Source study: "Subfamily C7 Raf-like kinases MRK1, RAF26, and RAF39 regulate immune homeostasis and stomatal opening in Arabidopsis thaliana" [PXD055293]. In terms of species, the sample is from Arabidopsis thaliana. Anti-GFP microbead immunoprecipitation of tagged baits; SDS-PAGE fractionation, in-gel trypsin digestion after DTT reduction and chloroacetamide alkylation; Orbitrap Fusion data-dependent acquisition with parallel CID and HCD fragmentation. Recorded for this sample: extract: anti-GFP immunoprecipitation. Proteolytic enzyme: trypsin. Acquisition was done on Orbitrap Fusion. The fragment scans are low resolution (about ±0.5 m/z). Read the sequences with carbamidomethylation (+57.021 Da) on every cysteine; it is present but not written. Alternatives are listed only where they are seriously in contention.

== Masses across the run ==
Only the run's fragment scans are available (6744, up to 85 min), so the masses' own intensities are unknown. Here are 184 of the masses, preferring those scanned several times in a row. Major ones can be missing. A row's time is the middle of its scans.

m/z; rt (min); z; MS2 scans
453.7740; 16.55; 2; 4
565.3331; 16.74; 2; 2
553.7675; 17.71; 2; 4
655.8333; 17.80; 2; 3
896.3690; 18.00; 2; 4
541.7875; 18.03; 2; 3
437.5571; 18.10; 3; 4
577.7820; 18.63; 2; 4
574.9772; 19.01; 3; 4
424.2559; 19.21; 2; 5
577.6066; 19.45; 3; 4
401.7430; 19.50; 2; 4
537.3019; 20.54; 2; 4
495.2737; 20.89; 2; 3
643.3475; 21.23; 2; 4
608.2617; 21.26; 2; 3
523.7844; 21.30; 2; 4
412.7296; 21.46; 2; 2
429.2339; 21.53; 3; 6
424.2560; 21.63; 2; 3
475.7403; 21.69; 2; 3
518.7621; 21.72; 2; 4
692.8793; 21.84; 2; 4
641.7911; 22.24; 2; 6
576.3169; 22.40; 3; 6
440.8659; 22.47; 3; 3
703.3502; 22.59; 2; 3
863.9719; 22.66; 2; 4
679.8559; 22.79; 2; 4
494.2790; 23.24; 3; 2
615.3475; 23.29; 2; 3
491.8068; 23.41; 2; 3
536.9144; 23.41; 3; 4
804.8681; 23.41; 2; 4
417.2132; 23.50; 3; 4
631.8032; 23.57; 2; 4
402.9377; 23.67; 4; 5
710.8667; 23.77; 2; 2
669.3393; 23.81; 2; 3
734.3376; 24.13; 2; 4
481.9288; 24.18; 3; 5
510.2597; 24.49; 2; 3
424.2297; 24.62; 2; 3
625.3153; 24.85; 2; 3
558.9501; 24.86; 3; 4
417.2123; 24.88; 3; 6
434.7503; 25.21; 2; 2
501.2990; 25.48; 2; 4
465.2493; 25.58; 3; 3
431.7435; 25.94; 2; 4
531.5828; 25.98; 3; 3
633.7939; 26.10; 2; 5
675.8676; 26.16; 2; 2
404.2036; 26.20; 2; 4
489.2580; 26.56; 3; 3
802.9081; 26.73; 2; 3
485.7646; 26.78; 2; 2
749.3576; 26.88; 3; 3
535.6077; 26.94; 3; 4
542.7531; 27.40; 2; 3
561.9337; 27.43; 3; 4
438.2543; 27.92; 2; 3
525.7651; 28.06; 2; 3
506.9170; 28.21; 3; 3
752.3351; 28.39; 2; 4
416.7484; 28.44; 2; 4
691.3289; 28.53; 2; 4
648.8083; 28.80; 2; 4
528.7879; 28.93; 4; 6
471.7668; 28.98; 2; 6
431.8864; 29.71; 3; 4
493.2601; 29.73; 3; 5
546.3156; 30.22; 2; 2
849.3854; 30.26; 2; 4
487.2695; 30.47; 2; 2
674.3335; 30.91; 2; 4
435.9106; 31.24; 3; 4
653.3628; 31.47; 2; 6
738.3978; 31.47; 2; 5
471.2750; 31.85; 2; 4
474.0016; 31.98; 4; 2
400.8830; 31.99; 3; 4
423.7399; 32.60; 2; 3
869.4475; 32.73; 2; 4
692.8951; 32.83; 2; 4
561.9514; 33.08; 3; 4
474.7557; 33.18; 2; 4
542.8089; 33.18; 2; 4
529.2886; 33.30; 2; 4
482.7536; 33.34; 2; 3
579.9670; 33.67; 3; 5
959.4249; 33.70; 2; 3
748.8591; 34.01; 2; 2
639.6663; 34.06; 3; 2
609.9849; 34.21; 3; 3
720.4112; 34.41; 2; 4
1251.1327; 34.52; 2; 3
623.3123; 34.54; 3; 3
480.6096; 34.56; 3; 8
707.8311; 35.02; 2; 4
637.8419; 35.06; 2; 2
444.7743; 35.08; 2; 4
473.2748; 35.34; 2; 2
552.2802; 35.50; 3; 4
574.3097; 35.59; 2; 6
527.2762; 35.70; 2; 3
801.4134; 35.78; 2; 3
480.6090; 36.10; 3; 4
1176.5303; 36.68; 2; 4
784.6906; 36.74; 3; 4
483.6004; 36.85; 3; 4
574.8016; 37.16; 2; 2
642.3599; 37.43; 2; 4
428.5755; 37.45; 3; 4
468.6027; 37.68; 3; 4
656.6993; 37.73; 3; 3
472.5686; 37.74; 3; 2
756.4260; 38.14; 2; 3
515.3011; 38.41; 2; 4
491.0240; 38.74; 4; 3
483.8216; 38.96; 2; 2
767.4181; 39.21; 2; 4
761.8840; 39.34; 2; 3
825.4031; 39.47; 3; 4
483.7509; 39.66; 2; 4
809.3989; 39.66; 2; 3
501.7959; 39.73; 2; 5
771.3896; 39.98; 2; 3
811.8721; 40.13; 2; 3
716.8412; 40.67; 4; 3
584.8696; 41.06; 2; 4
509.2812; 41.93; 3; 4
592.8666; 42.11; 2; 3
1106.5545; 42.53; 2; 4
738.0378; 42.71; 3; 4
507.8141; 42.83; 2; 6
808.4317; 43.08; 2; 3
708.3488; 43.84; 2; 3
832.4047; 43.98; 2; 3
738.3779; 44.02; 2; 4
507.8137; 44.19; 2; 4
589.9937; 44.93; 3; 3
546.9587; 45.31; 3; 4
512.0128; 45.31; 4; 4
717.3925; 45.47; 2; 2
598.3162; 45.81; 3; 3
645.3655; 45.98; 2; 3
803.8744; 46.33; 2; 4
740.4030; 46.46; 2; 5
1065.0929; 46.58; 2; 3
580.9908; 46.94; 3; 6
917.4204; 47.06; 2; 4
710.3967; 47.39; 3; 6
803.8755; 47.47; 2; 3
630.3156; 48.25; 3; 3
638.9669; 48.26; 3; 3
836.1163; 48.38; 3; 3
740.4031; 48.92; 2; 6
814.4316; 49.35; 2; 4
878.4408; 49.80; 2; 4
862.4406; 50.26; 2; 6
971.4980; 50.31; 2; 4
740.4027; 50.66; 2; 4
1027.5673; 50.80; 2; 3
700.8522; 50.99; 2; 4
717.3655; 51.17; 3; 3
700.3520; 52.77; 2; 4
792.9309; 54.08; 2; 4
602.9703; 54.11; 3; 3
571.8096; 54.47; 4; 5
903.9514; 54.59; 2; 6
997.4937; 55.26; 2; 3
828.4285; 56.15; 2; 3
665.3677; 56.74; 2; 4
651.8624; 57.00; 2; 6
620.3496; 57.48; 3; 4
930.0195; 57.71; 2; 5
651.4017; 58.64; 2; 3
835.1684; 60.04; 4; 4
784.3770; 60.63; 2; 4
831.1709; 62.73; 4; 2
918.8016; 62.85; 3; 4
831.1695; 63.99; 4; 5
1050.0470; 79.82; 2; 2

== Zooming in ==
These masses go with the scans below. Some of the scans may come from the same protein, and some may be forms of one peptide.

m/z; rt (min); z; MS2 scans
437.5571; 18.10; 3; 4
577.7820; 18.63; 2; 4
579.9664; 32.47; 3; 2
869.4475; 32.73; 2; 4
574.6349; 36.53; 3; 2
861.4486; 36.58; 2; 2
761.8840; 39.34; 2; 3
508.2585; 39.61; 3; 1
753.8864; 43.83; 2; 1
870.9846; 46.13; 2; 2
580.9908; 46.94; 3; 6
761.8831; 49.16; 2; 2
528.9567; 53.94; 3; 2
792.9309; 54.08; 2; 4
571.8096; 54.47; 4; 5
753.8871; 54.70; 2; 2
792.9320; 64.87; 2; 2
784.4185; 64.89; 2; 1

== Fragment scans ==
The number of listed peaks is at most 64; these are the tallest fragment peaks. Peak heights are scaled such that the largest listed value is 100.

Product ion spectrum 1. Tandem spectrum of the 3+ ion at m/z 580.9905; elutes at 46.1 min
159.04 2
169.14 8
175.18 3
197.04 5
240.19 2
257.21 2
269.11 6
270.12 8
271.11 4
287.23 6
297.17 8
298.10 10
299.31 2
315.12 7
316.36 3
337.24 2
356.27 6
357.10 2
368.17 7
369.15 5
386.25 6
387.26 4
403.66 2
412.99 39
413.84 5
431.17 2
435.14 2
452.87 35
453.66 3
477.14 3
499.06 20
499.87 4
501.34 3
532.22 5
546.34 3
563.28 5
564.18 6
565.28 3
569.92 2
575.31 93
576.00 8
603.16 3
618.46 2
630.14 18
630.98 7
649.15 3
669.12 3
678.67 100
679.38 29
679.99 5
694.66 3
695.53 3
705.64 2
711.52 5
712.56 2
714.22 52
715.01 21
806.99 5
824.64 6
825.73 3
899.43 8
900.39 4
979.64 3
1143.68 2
Candidate sequences:
* QWAPVYGDLPLGLRR, high
From: MACPF domain-containing protein NSL1 (NSL1, Q9SGN6)
Annotation: imm. W 159.04, y(1)+ 175.18, a(2)+ 287.23, b(2)-H2O+ 297.17, b(2)-NH3+ 298.10, b(2)+ 315.12, b(3)-H2O+ 368.17, b(3)+ 386.25, y(7)++ 412.99, y(12)+++ 452.87, y(9)++ 499.06, y(4)+ 501.34, parent-H2O+++ 575.31, y(11)++ 630.14, y(12)++ 678.67, y(6)+ 711.52, y(6)+ M+1 712.56, y(13)++ 714.22, y(14)++ 806.99, y(7)+ 824.64, y(7)+ M+1 825.73, b(8)-H2O+ 899.43, b(8)-H2O+ M+1 900.39

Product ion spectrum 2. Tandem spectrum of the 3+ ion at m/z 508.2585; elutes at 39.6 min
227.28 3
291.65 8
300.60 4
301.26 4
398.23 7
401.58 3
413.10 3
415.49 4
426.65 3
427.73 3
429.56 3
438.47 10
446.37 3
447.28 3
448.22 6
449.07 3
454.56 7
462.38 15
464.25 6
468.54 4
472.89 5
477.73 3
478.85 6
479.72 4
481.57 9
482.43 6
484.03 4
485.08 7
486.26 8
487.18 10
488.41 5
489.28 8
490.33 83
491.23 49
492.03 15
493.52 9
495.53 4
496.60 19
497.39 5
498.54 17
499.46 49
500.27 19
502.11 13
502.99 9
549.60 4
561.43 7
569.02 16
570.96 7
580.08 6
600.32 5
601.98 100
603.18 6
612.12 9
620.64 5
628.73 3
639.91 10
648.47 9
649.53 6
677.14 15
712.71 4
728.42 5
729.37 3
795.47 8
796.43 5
Candidate sequences:
* QSSPSLQFSLM[Oxidation]GPK, high
From: MACPF domain-containing protein NSL1 (NSL1, Q9SGN6)
Annotation: y(3)+ 301.26, b(8)++ 438.47, y(4)+ 448.22, y(8)++ 462.38, b(5)+ 487.18, y(5)+ 561.43, b(6)+ 600.32, y(11)-H2O++ 601.98, b(11)++ 612.12, y(6)+ 648.47, b(7)+ 728.42, b(7)+ M+1 729.37, y(7)+ 795.47, y(7)+ M+1 796.43

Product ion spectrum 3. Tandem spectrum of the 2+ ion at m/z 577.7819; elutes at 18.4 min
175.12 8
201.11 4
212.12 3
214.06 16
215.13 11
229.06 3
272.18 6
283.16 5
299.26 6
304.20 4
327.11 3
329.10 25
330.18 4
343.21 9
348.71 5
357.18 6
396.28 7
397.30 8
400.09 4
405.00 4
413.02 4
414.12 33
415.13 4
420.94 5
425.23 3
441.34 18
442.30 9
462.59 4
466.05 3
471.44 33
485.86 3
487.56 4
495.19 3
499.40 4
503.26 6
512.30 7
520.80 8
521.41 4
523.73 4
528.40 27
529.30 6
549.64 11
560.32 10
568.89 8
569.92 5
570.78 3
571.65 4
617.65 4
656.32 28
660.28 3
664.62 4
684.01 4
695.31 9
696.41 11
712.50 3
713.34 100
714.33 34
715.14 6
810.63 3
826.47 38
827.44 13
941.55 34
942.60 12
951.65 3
Candidate sequences:
* GGVDLGQSHER, high
From: MACPF domain-containing protein NSL1 (NSL1, Q9SGN6)
Annotation: y(1)+ 175.12, b(3)+ 214.06, y(2)+ 304.20, b(4)+ 329.10, y(7)++ 414.12, y(3)+ 441.34, y(8)++ 471.44, b(6)+ 499.40, y(4)+ 528.40, y(4)+ M+1 529.30, y(10)++ 549.64, parent-H2O++ 568.89, y(5)+ 656.32, y(6)-H2O+ 695.31, b(8)-H2O+ or y(6)-NH3+ 696.41, y(6)+ 713.34, y(7)+ 826.47, y(7)+ M+1 827.44, y(8)+ 941.55, y(8)+ M+1 942.60

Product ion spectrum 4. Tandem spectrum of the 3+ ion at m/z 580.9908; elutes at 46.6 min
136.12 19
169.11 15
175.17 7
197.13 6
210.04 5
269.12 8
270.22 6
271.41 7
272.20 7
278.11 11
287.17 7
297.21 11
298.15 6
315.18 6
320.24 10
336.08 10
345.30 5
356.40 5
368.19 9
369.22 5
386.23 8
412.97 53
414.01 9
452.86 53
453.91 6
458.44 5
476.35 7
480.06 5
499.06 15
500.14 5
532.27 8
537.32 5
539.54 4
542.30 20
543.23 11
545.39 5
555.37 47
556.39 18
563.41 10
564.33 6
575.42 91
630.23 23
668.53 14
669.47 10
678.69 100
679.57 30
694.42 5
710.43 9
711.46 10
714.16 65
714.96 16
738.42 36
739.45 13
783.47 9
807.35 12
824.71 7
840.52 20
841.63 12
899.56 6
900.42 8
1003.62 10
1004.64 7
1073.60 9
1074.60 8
The same precursor as scan 1. Shared peaks include scan 1's y(7)+, y(7)++, y(9)++, y(11)++, y(12)++, y(12)+++, y(13)++ and y(14)++.
Candidate sequences:
* QWAPVYGDLPLGLRR, high
From: MACPF domain-containing protein NSL1 (NSL1, Q9SGN6)
Annotation: imm. Y 136.12, y(1)+ 175.17, a(2)+ 287.17, b(2)-H2O+ 297.21, b(2)+ 315.18, y(6)++ 356.40, b(3)-H2O+ 368.19, b(3)+ 386.23, y(7)++ 412.97, y(12)+++ 452.86, y(9)++ 499.06, b(10)-H2O++ 555.37, parent-H2O+++ 575.42, y(11)++ 630.23, y(12)++ 678.69, y(6)-NH3+ 694.42, y(6)+ 711.46, y(13)++ 714.16, y(14)++ 807.35, y(7)+ 824.71, b(8)-NH3+ 900.42

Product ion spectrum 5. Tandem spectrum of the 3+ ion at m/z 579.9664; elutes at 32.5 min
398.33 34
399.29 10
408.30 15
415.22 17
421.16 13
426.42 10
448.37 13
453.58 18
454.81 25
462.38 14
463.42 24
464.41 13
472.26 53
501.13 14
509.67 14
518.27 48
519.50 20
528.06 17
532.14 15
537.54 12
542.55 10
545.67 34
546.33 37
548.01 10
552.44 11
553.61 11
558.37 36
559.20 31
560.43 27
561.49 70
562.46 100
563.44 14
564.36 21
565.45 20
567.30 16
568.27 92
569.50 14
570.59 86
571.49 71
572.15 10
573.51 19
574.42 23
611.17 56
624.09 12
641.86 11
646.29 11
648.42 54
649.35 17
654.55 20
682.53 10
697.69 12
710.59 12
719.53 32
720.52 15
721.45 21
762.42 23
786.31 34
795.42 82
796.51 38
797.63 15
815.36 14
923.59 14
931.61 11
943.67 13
Compared with scan 2, this peptide measures about 215.12 Da heavier. Shared peaks include that scan's y(4)+, y(5)+, y(6)+, y(7)+ and y(8)++. Moved by the same mass, divided by the ion's charge: scan 2's b(6)+ to 815.36 (b(8)+ here), b(7)+ to 943.67 (b(9)+ here), b(11)++ to 719.53 (b(13)++ here).
Candidate sequences:
* SKQSSPSLQFSLM[Oxidation]GPK, high
From: MACPF domain-containing protein NSL1 (NSL1, Q9SGN6)
Annotation: y(7)++ 398.33, b(8)++ 408.30, y(4)+ 448.37, y(8)++ 462.38, b(9)++ 472.26, b(5)+ 518.27, y(5)+ 561.49, y(10)++ 562.46, y(11)++ 611.17, y(6)+ 648.42, y(6)+ M+1 649.35, y(12)++ 654.55, b(13)++ 719.53, y(7)+ 795.42, b(8)+ 815.36, y(8)+ 923.59, b(9)+ 943.67

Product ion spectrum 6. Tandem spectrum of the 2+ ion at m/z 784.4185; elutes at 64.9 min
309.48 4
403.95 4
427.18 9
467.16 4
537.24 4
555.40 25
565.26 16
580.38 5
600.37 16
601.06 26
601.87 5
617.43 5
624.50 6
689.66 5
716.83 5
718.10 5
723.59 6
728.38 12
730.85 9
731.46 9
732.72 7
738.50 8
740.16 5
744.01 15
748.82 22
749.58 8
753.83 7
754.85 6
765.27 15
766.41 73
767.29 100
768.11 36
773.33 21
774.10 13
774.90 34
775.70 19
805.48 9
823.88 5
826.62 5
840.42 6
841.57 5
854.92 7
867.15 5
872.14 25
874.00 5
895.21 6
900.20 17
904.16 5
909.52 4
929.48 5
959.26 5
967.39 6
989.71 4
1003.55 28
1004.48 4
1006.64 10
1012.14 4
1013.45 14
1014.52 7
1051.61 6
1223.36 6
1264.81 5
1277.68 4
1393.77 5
Candidate sequences:
* [Gln->pyro-Glu]-QWAPVYGDLPLGLR, high
From: MACPF domain-containing protein NSL1 (NSL1, Q9SGN6)
Annotation: a(5)+ 537.24, y(5)+ 555.40, b(5)+ 565.26, y(11)++ 600.37, b(6)+ 728.38, y(7)-NH3+ 766.41, b(7)-H2O+ 767.29, b(7)-H2O+ M+1 768.11, y(8)+ 840.42, y(9)+ 1003.55, y(9)+ M+1 1004.48, b(9)+ 1013.45, b(9)+ M+1 1014.52, b(13)+ 1393.77

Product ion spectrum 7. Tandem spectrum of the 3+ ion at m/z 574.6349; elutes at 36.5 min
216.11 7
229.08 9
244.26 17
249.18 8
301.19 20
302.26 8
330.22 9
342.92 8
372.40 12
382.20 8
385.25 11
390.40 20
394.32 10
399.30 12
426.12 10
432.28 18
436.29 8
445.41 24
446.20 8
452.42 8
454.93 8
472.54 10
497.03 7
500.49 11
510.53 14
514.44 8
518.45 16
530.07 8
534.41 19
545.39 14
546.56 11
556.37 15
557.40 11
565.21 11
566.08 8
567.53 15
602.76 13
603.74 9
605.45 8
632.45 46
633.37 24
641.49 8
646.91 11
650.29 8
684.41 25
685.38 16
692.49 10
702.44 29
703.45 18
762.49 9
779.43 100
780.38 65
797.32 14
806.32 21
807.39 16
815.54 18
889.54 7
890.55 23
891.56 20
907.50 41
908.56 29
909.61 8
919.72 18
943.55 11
Relative to scan 5, this peptide measures about 15.99 Da lighter. Recurring here: that scan's b(8)+, b(9)+ and b(9)++. Moved by the same mass, divided by the ion's charge: scan 5's y(4)+ to 432.28, y(5)+ to 545.39, y(6)+ to 632.45, y(7)+ to 779.43, y(7)++ to 390.40.
Candidate sequences:
* SKQSSPSLQFSLMGPK, high
From: MACPF domain-containing protein NSL1 (NSL1, Q9SGN6)
Annotation: y(2)+ 244.26, y(3)+ 301.19, y(7)++ 390.40, b(8)-H2O++ 399.30, y(4)+ 432.28, b(9)++ 472.54, y(5)+ 545.39, y(6)+ 632.45, y(6)+ M+1 633.37, b(7)-H2O+ 684.41, b(7)+ 702.44, y(7)-NH3+ 762.49, y(7)+ 779.43, y(7)+ M+1 780.38, b(8)+ 815.54, y(8)-H2O+ 889.54, y(8)-NH3+ 890.55, y(8)+ 907.50, y(8)+ M+1 908.56, b(9)+ 943.55

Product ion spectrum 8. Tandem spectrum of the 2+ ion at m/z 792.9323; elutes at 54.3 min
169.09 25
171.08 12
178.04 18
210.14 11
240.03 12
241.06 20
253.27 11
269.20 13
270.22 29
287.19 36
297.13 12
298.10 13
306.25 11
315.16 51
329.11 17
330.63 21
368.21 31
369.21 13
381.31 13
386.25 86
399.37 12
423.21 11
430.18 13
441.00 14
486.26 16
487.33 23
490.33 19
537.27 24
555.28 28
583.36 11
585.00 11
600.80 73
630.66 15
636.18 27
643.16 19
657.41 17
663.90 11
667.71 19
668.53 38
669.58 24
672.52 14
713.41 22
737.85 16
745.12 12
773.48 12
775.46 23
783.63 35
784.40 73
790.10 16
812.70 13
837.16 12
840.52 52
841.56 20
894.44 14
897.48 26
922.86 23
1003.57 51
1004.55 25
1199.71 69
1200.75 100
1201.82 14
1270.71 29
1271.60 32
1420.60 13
Relative to scan 6, the neutral mass is about 17.03 Da heavier. Shared peaks include that scan's y(5)+, y(8)+, y(9)+ and y(11)++.
Candidate sequences:
* QWAPVYGDLPLGLR, high
From: MACPF domain-containing protein NSL1 (NSL1, Q9SGN6)
Annotation: y(2)-H2O+ 270.22, a(2)+ 287.19, b(2)-H2O+ 297.13, b(2)-NH3+ 298.10, b(2)+ 315.16, b(3)-H2O+ 368.21, b(3)+ 386.25, y(5)+ 555.28, y(11)++ 600.80, y(12)++ 636.18, y(6)+ 668.53, y(7)+ 783.63, y(8)+ 840.52, y(8)+ M+1 841.56, y(9)+ 1003.57, y(9)+ M+1 1004.55, y(11)+ 1199.71, y(12)+ 1270.71

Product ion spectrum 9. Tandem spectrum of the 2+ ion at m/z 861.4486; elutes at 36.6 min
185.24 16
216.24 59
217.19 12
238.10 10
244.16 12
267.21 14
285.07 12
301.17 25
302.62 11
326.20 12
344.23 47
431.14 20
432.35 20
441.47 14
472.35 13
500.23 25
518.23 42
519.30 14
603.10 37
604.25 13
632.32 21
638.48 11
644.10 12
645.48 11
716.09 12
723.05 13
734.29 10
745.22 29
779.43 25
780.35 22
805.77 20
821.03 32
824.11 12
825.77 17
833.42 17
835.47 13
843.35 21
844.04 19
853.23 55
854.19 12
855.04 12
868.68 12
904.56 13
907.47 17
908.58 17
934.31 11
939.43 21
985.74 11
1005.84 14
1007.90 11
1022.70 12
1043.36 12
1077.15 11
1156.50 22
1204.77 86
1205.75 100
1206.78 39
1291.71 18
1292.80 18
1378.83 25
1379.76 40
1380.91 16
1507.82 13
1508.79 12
Same neutral mass as scan 7, in a different charge state and at about the same time. Recurring here: scan 7's y(2)+, y(3)+, y(4)+, y(6)+, y(7)+ and y(8)+.
Candidate sequences:
* SKQSSPSLQFSLMGPK, high
From: MACPF domain-containing protein NSL1 (NSL1, Q9SGN6)
Annotation: b(2)+ 216.24, y(2)+ 244.16, y(3)+ 301.17, b(3)-H2O+ 326.20, b(3)+ 344.23, b(4)+ 431.14, y(4)+ 432.35, b(5)-H2O+ 500.23, b(5)+ 518.23, b(5)+ M+1 519.30, y(11)++ 603.10, y(6)+ 632.32, y(7)+ 779.43, y(8)+ 907.47, y(11)+ 1204.77, y(12)+ 1291.71, y(12)+ M+1 1292.80, y(13)+ 1378.83

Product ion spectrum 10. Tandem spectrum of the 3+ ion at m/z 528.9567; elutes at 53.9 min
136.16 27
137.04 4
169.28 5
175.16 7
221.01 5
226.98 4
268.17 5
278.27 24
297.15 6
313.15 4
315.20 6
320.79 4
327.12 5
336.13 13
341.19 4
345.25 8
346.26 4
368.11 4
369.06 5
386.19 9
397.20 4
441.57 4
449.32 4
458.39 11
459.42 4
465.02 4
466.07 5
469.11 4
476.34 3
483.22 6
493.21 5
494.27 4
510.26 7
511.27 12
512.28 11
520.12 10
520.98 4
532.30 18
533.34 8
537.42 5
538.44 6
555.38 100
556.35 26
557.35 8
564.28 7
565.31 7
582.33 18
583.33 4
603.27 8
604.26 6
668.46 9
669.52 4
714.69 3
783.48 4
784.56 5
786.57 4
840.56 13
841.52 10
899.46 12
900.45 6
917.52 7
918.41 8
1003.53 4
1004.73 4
Same neutral mass as scan 8, in a different charge state and at about the same time. The peaks in common include that scan's b(2)+, b(3)+, y(5)+, y(6)+, y(7)+, y(8)+ and y(9)+.
Candidate sequences:
* QWAPVYGDLPLGLR, high
From: MACPF domain-containing protein NSL1 (NSL1, Q9SGN6)
Annotation: imm. Y 136.16, y(1)+ 175.16, y(5)++ 278.27, b(2)-H2O+ 297.15, b(2)+ 315.20, y(3)+ 345.25, b(3)+ 386.19, y(4)+ 458.39, b(4)+ 483.22, y(5)-H2O+ 537.42, y(5)+ 555.38, y(5)+ M+1 556.35, b(5)-NH3+ 565.31, b(5)+ 582.33, b(5)+ M+1 583.33, y(6)+ 668.46, y(6)+ M+1 669.52, y(7)+ 783.48, y(8)+ 840.56, b(8)-H2O+ 899.46, b(8)+ 917.52, y(9)+ 1003.53

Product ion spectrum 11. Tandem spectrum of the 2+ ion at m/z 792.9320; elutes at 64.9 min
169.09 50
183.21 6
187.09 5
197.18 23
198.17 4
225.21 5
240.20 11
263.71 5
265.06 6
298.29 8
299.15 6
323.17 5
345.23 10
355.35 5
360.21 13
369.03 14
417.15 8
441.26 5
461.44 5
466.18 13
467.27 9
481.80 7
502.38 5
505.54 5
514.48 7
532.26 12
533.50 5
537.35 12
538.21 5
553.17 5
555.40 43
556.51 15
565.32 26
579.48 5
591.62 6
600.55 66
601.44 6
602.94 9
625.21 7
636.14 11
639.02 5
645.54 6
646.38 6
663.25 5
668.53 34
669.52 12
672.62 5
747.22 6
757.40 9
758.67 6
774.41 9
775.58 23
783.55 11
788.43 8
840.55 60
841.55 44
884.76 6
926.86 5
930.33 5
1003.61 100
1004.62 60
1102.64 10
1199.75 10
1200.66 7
Same precursor as scan 8, but 11 min later. Recurring here: that scan's y(5)+, y(6)+, y(7)+, y(8)+, y(9)+, y(11)+, y(11)++ and y(12)++.
Candidate sequences:
* QWAPVYGDLPLGLR, high
From: MACPF domain-containing protein NSL1 (NSL1, Q9SGN6)
Annotation: b(2)-NH3+ 298.29, y(3)+ 345.23, y(4)-NH3+ 441.26, b(4)-NH3+ 466.18, y(9)++ 502.38, y(5)-H2O+ 537.35, y(5)-H2O+ M+1 538.21, y(5)+ 555.40, y(5)+ M+1 556.51, b(5)-NH3+ 565.32, y(11)++ 600.55, y(12)++ 636.14, y(6)+ 668.53, y(6)+ M+1 669.52, a(7)+ 774.41, y(7)+ 783.55, y(8)+ 840.55, y(9)+ 1003.61, y(9)+ M+1 1004.62, y(10)+ 1102.64, y(11)+ 1199.75, y(11)+ M+1 1200.66

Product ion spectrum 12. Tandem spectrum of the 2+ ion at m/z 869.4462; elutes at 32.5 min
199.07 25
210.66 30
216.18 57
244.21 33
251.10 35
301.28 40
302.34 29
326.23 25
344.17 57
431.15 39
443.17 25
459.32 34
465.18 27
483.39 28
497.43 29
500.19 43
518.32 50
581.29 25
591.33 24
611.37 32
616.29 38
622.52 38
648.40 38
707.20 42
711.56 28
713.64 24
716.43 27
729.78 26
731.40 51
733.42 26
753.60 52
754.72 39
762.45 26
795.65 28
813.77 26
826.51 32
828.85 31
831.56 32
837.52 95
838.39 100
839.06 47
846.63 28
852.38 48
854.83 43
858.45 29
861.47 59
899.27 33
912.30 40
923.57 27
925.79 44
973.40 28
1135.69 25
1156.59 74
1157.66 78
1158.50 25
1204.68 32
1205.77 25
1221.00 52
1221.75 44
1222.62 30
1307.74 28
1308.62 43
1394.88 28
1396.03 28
The same neutral mass as scan 5, at another charge and at about the same time. The peaks in common include that scan's b(5)+, y(6)+, y(7)+ and y(8)+.
Candidate sequences:
* SKQSSPSLQFSLM[Oxidation]GPK, high
From: MACPF domain-containing protein NSL1 (NSL1, Q9SGN6)
Annotation: b(2)-NH3+ 199.07, b(2)+ 216.18, y(2)+ 244.21, y(3)+ 301.28, b(3)-H2O+ 326.23, b(3)+ 344.17, b(4)+ 431.15, b(5)+ 518.32, y(6)+ 648.40, y(7)+ 795.65, y(8)+ 923.57, y(12)+ 1307.74, y(13)+ 1394.88, y(13)+ M+1 1396.03

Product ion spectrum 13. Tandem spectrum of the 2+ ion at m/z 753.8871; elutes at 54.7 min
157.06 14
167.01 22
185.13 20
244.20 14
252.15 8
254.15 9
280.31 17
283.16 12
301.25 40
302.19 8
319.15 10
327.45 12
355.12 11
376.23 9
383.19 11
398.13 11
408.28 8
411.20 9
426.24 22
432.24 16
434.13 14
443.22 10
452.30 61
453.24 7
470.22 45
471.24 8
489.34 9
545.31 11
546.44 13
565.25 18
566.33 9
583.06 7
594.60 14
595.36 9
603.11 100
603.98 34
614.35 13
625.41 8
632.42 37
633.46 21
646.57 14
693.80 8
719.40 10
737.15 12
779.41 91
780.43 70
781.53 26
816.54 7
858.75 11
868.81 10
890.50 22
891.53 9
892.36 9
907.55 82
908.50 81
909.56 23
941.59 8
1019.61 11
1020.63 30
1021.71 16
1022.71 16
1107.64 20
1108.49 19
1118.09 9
Compared with scan 2, the neutral mass is about 15.99 Da lighter. The peaks in common include that scan's y(3)+. Moved by the same mass: that scan's y(4)+ to 432.24, y(5)+ to 545.31, y(6)+ to 632.42, y(7)+ to 779.41.
Candidate sequences:
* QSSPSLQFSLMGPK, high
From: MACPF domain-containing protein NSL1 (NSL1, Q9SGN6)
Annotation: y(2)+ 244.20, y(3)-H2O+ 283.16, y(3)+ 301.25, b(4)-NH3+ 383.19, y(4)+ 432.24, b(5)-NH3+ 470.22, b(5)-NH3+ M+1 471.24, y(5)+ 545.31, y(11)++ 603.11, y(6)-H2O+ 614.35, y(6)+ 632.42, y(12)++ 646.57, y(7)+ 779.41, y(8)-NH3+ 890.50, y(8)-NH3+ M+1 891.53, y(8)+ 907.55, y(9)+ 1020.63, y(9)+ M+1 1021.71, y(10)+ 1107.64

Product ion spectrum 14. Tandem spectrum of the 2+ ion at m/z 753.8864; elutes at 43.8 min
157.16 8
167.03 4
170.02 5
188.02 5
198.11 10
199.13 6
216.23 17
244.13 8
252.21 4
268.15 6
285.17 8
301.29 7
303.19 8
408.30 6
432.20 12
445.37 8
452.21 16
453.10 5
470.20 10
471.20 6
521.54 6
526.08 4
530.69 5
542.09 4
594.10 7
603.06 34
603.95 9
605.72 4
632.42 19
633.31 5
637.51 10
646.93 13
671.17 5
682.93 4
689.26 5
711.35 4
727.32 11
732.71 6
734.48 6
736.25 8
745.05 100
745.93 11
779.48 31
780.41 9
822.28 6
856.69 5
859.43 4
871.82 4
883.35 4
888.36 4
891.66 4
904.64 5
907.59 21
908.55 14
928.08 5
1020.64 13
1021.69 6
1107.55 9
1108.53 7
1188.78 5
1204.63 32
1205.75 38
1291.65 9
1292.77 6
Same precursor as scan 13, but 11 min earlier. Recurring here: that scan's y(3)+, y(4)+, y(6)+, y(7)+, y(8)+, y(9)+, y(10)+ and y(11)++.
Candidate sequences:
* QSSPSLQFSLMGPK, high
From: MACPF domain-containing protein NSL1 (NSL1, Q9SGN6)
Annotation: a(2)+ 188.02, b(2)-H2O+ 198.11, b(2)+ 216.23, y(2)+ 244.13, b(3)-H2O+ 285.17, y(3)+ 301.29, b(3)+ 303.19, y(4)+ 432.20, y(8)-H2O++ 445.37, b(5)-NH3+ 470.20, y(11)++ 603.06, y(6)+ 632.42, y(6)+ M+1 633.31, y(12)-H2O++ 637.51, b(7)-NH3+ 711.35, parent-H2O++ 745.05, y(7)+ 779.48, y(7)+ M+1 780.41, y(8)+ 907.59, y(8)+ M+1 908.55, y(9)+ 1020.64, y(9)+ M+1 1021.69, y(10)+ 1107.55, y(10)+ M+1 1108.53, b(11)-H2O+ 1188.78, y(11)+ 1204.63, y(12)+ 1291.65, y(12)+ M+1 1292.77

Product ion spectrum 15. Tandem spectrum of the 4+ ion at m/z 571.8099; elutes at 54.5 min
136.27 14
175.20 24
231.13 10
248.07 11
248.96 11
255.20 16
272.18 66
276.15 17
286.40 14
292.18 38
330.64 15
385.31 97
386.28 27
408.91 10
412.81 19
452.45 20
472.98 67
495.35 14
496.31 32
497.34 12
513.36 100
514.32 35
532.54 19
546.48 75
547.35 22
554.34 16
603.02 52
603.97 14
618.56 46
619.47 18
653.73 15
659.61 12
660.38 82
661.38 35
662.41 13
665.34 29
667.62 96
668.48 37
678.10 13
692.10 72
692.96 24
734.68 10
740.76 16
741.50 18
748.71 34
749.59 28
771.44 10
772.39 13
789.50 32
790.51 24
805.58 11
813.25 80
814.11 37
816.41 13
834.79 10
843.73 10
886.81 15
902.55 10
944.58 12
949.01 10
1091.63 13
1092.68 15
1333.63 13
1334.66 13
Candidate sequences:
* YKPPIEELHQFLEFQLPR, high
From: MACPF domain-containing protein NSL1 (NSL1, Q9SGN6) (or a close relative)
Annotation: y(1)+ 175.20, y(2)-NH3+ 255.20, y(2)+ 272.18, b(2)+ 292.18, y(3)+ 385.31, y(3)+ M+1 386.28, b(10)+++ 412.81, y(4)-H2O+ 495.35, y(4)-NH3+ 496.31, y(4)-NH3+ M+1 497.34, y(4)+ 513.36, y(4)+ M+1 514.32, b(9)++ 554.34, b(10)++ 618.56, y(5)+ 660.38, y(5)+ M+1 661.38, y(16)+++ 665.34, b(11)++ 692.10, b(12)++ 748.71, y(6)-H2O+ 771.44, y(6)+ 789.50, b(13)++ 813.25, y(13)++ 843.73, b(14)++ 886.81, y(7)+ 902.55

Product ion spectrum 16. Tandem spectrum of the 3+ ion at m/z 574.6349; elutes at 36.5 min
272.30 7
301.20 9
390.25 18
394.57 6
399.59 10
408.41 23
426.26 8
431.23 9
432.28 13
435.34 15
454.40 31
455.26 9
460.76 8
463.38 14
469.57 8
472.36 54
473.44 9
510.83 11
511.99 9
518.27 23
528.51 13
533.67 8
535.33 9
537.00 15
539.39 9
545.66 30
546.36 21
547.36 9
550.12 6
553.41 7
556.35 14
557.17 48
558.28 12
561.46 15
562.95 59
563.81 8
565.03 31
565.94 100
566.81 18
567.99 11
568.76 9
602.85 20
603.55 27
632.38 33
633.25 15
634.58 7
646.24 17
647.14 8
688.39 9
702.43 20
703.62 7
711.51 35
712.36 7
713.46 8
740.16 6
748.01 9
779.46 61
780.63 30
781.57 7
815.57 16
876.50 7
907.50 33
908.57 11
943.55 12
The same precursor as scan 7 and at about the same time. The peaks in common include scan 7's b(9)+, b(9)++, y(3)+, y(4)+, y(6)+, y(7)+, y(7)++ and y(8)+.
Candidate sequences:
* SKQSSPSLQFSLMGPK, high
From: MACPF domain-containing protein NSL1 (NSL1, Q9SGN6)
Annotation: y(3)+ 301.20, y(7)++ 390.25, b(8)++ 408.41, b(4)+ 431.23, y(4)+ 432.28, y(8)++ 454.40, b(9)-H2O++ 463.38, b(9)++ 472.36, y(9)++ 510.83, b(5)+ 518.27, b(10)-H2O++ 537.00, y(11)++ 602.85, y(6)+ 632.38, y(6)+ M+1 633.25, y(12)++ or b(12)++ 646.24, b(7)+ 702.43, b(7)+ M+1 703.62, b(13)++ 711.51, b(14)++ 740.16, y(7)+ 779.46, y(7)+ M+1 780.63, b(8)+ 815.57, y(8)+ 907.50, y(8)+ M+1 908.57, b(9)+ 943.55

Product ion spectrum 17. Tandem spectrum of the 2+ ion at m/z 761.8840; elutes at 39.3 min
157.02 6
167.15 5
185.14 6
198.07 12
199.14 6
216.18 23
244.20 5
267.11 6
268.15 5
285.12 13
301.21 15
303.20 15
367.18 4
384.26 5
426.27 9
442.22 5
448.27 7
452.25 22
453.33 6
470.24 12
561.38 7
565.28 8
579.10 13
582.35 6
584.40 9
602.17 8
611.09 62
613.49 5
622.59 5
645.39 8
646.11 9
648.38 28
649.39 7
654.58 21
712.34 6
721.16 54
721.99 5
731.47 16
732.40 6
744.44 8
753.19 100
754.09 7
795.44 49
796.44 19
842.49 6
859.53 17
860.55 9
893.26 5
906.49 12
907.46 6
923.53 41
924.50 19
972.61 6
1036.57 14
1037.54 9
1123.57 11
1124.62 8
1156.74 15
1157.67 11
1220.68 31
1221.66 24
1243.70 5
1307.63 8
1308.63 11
The same neutral mass as scan 2, at another charge and at about the same time. Shared peaks include scan 2's y(3)+, y(4)+, y(5)+, y(6)+ and y(7)+.
Candidate sequences:
* QSSPSLQFSLM[Oxidation]GPK, high
From: MACPF domain-containing protein NSL1 (NSL1, Q9SGN6)
Annotation: b(2)-H2O+ 198.07, b(2)+ 216.18, y(2)+ 244.20, b(3)-H2O+ 285.12, y(3)+ 301.21, b(3)+ 303.20, y(4)+ 448.27, b(5)-NH3+ 470.24, y(5)+ 561.38, b(6)-H2O+ 582.35, y(11)++ 611.09, y(12)-H2O++ 645.39, y(6)+ 648.38, y(6)+ M+1 649.39, y(12)++ 654.58, parent-H2O++ 753.19, y(7)+ 795.44, y(7)+ M+1 796.44, y(8)-NH3+ 906.49, y(8)-NH3+ M+1 907.46, y(8)+ 923.53, y(8)+ M+1 924.50, y(9)+ 1036.57, y(9)+ M+1 1037.54, y(10)+ 1123.57, y(10)+ M+1 1124.62, y(11)+ 1220.68, y(11)+ M+1 1221.66, y(12)+ 1307.63

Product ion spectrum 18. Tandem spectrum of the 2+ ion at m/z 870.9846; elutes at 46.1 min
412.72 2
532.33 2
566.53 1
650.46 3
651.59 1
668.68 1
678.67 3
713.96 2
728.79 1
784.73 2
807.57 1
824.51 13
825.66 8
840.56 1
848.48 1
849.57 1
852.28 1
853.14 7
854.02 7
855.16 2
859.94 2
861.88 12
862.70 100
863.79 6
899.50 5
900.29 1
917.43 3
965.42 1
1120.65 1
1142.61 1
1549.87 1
Same neutral mass as scan 4, in a different charge state and at about the same time. Shared peaks include scan 4's y(7)+, y(12)++ and y(13)++.
Candidate sequences:
* QWAPVYGDLPLGLRR, low
From: MACPF domain-containing protein NSL1 (NSL1, Q9SGN6), if the peptide is right
Annotation: y(12)++ 678.67, y(13)++ 713.96, y(7)+ 824.51, y(7)+ M+1 825.66, parent-H2O++ 861.88, b(8)-H2O+ 899.50, b(8)+ 917.43

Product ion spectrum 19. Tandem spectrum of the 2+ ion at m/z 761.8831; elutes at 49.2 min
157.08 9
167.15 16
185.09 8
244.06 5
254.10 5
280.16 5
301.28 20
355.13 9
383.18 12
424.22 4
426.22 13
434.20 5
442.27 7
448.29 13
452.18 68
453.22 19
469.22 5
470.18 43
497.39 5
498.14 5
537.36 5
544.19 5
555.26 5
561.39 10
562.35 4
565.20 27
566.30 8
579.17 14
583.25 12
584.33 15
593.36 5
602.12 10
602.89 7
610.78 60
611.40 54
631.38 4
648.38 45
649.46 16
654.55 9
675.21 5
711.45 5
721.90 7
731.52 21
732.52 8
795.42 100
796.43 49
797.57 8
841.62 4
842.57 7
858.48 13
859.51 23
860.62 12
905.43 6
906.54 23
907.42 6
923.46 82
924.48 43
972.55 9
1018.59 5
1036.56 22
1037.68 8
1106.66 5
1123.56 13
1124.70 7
The same precursor as scan 17, but 10 min later. Recurring here: that scan's y(5)+, y(6)+, y(7)+, y(8)+, y(9)+, y(10)+, y(11)++ and y(12)++.
Candidate sequences:
* QSSPSLQFSLM[Oxidation]GPK, high
From: MACPF domain-containing protein NSL1 (NSL1, Q9SGN6)
Annotation: y(2)+ 244.06, y(3)+ 301.28, b(4)-NH3+ 383.18, y(4)+ 448.29, b(5)-H2O+ 469.22, b(5)-NH3+ 470.18, y(5)+ 561.39, b(6)-NH3+ 583.25, y(11)++ 610.78, y(6)-NH3+ 631.38, y(6)+ 648.38, y(6)+ M+1 649.46, y(12)++ 654.55, b(7)-NH3+ 711.45, y(7)+ 795.42, y(7)+ M+1 796.43, b(8)-NH3+ 858.48, y(8)-H2O+ 905.43, y(8)-NH3+ 906.54, y(8)-NH3+ M+1 907.42, y(8)+ 923.46, y(8)+ M+1 924.48, y(9)-H2O+ 1018.59, y(9)+ 1036.56, y(9)+ M+1 1037.68, y(10)-NH3+ 1106.66, y(10)+ 1123.56, y(10)+ M+1 1124.70

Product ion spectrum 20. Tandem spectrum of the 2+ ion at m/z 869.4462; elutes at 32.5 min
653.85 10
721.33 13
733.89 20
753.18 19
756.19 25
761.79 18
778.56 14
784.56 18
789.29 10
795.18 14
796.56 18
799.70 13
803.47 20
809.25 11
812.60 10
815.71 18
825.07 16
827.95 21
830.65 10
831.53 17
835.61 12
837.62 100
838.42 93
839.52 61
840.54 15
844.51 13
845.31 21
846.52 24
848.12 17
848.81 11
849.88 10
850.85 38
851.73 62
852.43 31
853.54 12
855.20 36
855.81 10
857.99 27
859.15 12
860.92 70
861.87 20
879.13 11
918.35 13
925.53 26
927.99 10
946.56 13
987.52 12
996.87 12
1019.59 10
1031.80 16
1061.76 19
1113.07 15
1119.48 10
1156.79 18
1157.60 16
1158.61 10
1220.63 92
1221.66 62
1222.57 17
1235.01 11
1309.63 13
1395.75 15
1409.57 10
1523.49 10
Candidate sequences:
* SKQSSPSLQFSLM[Oxidation]GPK, fairly high
From: MACPF domain-containing protein NSL1 (NSL1, Q9SGN6)
Annotation: parent-H2O++ 860.92, b(9)-H2O+ 925.53, y(11)+ 1220.63, y(11)+ M+1 1221.66

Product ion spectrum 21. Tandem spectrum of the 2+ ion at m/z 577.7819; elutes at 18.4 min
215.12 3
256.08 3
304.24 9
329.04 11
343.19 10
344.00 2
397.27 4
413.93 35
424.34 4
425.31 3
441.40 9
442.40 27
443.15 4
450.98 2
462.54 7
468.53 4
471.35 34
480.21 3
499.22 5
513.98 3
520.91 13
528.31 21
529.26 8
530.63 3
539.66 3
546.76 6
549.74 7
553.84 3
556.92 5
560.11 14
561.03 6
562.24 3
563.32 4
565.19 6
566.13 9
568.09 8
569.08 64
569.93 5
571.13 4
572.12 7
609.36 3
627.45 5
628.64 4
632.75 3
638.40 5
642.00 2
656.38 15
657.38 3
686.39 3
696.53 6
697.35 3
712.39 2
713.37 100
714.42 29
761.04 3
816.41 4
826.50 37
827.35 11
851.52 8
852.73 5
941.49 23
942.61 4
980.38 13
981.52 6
The same precursor as scan 3 and at about the same time. The peaks in common include scan 3's y(3)+, y(4)+, y(5)+, y(6)+, y(7)+, y(7)++, y(8)+ and y(8)++.
Candidate sequences:
* GGVDLGQSHER, high
From: MACPF domain-containing protein NSL1 (NSL1, Q9SGN6)
Annotation: y(2)+ 304.24, y(5)++ or b(4)+ 329.04, y(7)++ 413.93, y(3)+ 441.40, b(5)+ 442.40, y(8)++ 471.35, b(6)+ 499.22, y(9)++ 520.91, y(4)+ 528.31, y(4)+ M+1 529.26, parent-H2O++ 569.08, b(7)-H2O+ 609.36, b(7)+ 627.45, y(5)-H2O+ 638.40, y(5)+ 656.38, y(5)+ M+1 657.38, a(8)+ 686.39, y(6)+ 713.37, b(8)+ 714.42, y(7)+ 826.50, y(7)+ M+1 827.35, b(9)+ 851.52, y(8)+ 941.49, y(8)+ M+1 942.61, b(10)+ 980.38, b(10)+ M+1 981.52

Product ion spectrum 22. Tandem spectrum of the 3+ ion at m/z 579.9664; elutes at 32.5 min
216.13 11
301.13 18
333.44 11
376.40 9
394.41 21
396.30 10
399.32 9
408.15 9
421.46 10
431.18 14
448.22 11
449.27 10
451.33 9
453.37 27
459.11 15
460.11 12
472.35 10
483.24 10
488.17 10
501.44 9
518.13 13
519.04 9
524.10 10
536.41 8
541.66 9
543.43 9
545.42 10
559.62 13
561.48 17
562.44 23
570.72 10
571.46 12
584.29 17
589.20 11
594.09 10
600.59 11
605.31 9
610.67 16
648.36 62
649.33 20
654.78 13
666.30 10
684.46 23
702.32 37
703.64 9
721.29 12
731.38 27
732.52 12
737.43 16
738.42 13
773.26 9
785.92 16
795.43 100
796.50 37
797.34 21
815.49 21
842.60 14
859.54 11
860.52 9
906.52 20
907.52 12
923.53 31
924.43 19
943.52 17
The same precursor as scan 5 and at about the same time. Shared peaks include scan 5's b(8)++, b(9)+, b(9)++, y(4)+, y(6)+, y(7)+, y(8)+ and y(10)++.
Candidate sequences:
* SKQSSPSLQFSLM[Oxidation]GPK, high
From: MACPF domain-containing protein NSL1 (NSL1, Q9SGN6)
Annotation: b(2)+ 216.13, y(3)+ 301.13, b(8)++ 408.15, b(4)+ or y(4)-NH3+ 431.18, y(4)+ 448.22, b(9)++ 472.35, y(10)++ 562.44, y(6)+ 648.36, y(6)+ M+1 649.33, b(7)+ 702.32, y(7)+ 795.43, b(8)+ 815.49, y(8)+ 923.53, y(8)+ M+1 924.43, b(9)+ 943.52

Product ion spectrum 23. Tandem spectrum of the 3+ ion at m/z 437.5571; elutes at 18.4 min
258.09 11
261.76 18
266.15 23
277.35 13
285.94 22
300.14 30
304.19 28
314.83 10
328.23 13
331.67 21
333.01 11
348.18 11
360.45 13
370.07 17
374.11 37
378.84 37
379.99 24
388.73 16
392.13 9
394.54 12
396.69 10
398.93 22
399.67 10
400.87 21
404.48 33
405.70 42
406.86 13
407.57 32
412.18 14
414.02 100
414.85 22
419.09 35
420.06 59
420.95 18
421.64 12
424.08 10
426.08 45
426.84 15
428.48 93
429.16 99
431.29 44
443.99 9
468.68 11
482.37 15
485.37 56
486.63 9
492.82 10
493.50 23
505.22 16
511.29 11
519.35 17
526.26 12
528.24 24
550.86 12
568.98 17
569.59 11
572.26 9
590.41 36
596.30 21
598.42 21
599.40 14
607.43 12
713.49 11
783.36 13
Relative to scan 3, the neutral mass is about 156.10 Da heavier. The peaks in common include that scan's y(2)+, y(4)+, y(6)+ and y(7)++. Moved by the same mass: scan 3's b(4)+ to 485.37 (b(5)+ here).
Candidate sequences:
* RGGVDLGQSHER, fairly high
From: MACPF domain-containing protein NSL1 (NSL1, Q9SGN6)
Annotation: b(6)++ 300.14, y(2)+ 304.19, b(7)++ 328.23, y(7)++ 414.02, b(5)+ 485.37, y(4)+ 528.24, b(11)++ or y(11)-H2O++ 568.98, b(6)+ 598.42, y(6)+ 713.49, b(8)+ 783.36

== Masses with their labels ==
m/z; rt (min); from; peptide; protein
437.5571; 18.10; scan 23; RGGVDLGQSHER; NSL1
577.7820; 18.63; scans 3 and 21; GGVDLGQSHER; NSL1
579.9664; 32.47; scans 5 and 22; SKQSSPSLQFSLM[Oxidation]GPK; NSL1
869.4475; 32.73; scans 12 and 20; SKQSSPSLQFSLM[Oxidation]GPK; NSL1
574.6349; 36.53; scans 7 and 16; SKQSSPSLQFSLMGPK; NSL1
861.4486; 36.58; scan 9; SKQSSPSLQFSLMGPK; NSL1
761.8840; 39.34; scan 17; QSSPSLQFSLM[Oxidation]GPK; NSL1
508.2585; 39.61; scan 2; QSSPSLQFSLM[Oxidation]GPK; NSL1
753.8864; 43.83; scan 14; QSSPSLQFSLMGPK; NSL1
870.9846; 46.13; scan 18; QWAPVYGDLPLGLRR (uncertain); NSL1, if the peptide is right
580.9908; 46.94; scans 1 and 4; QWAPVYGDLPLGLRR; NSL1
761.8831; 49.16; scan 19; QSSPSLQFSLM[Oxidation]GPK; NSL1
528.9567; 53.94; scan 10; QWAPVYGDLPLGLR; NSL1
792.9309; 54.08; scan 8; QWAPVYGDLPLGLR; NSL1
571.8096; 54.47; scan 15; YKPPIEELHQFLEFQLPR; NSL1 (or a close relative)
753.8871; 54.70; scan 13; QSSPSLQFSLMGPK; NSL1
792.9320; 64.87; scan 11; QWAPVYGDLPLGLR; NSL1
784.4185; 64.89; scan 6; [Gln->pyro-Glu]-QWAPVYGDLPLGLR; NSL1

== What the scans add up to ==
- Scans 1, 2, 3, 4, 5, 6, 7, 8, 9, 10, 11, 12, 13, 14, 15, 16, 17, 19, 20, 21, 22 and 23: 7 peptides of MACPF domain-containing protein NSL1 (NSL1, Q9SGN6). These scans cover residues 274-285 and 327-375 of its 612 residues. 1 of the peptides could also come from a close relative. Scan 18 may belong here too.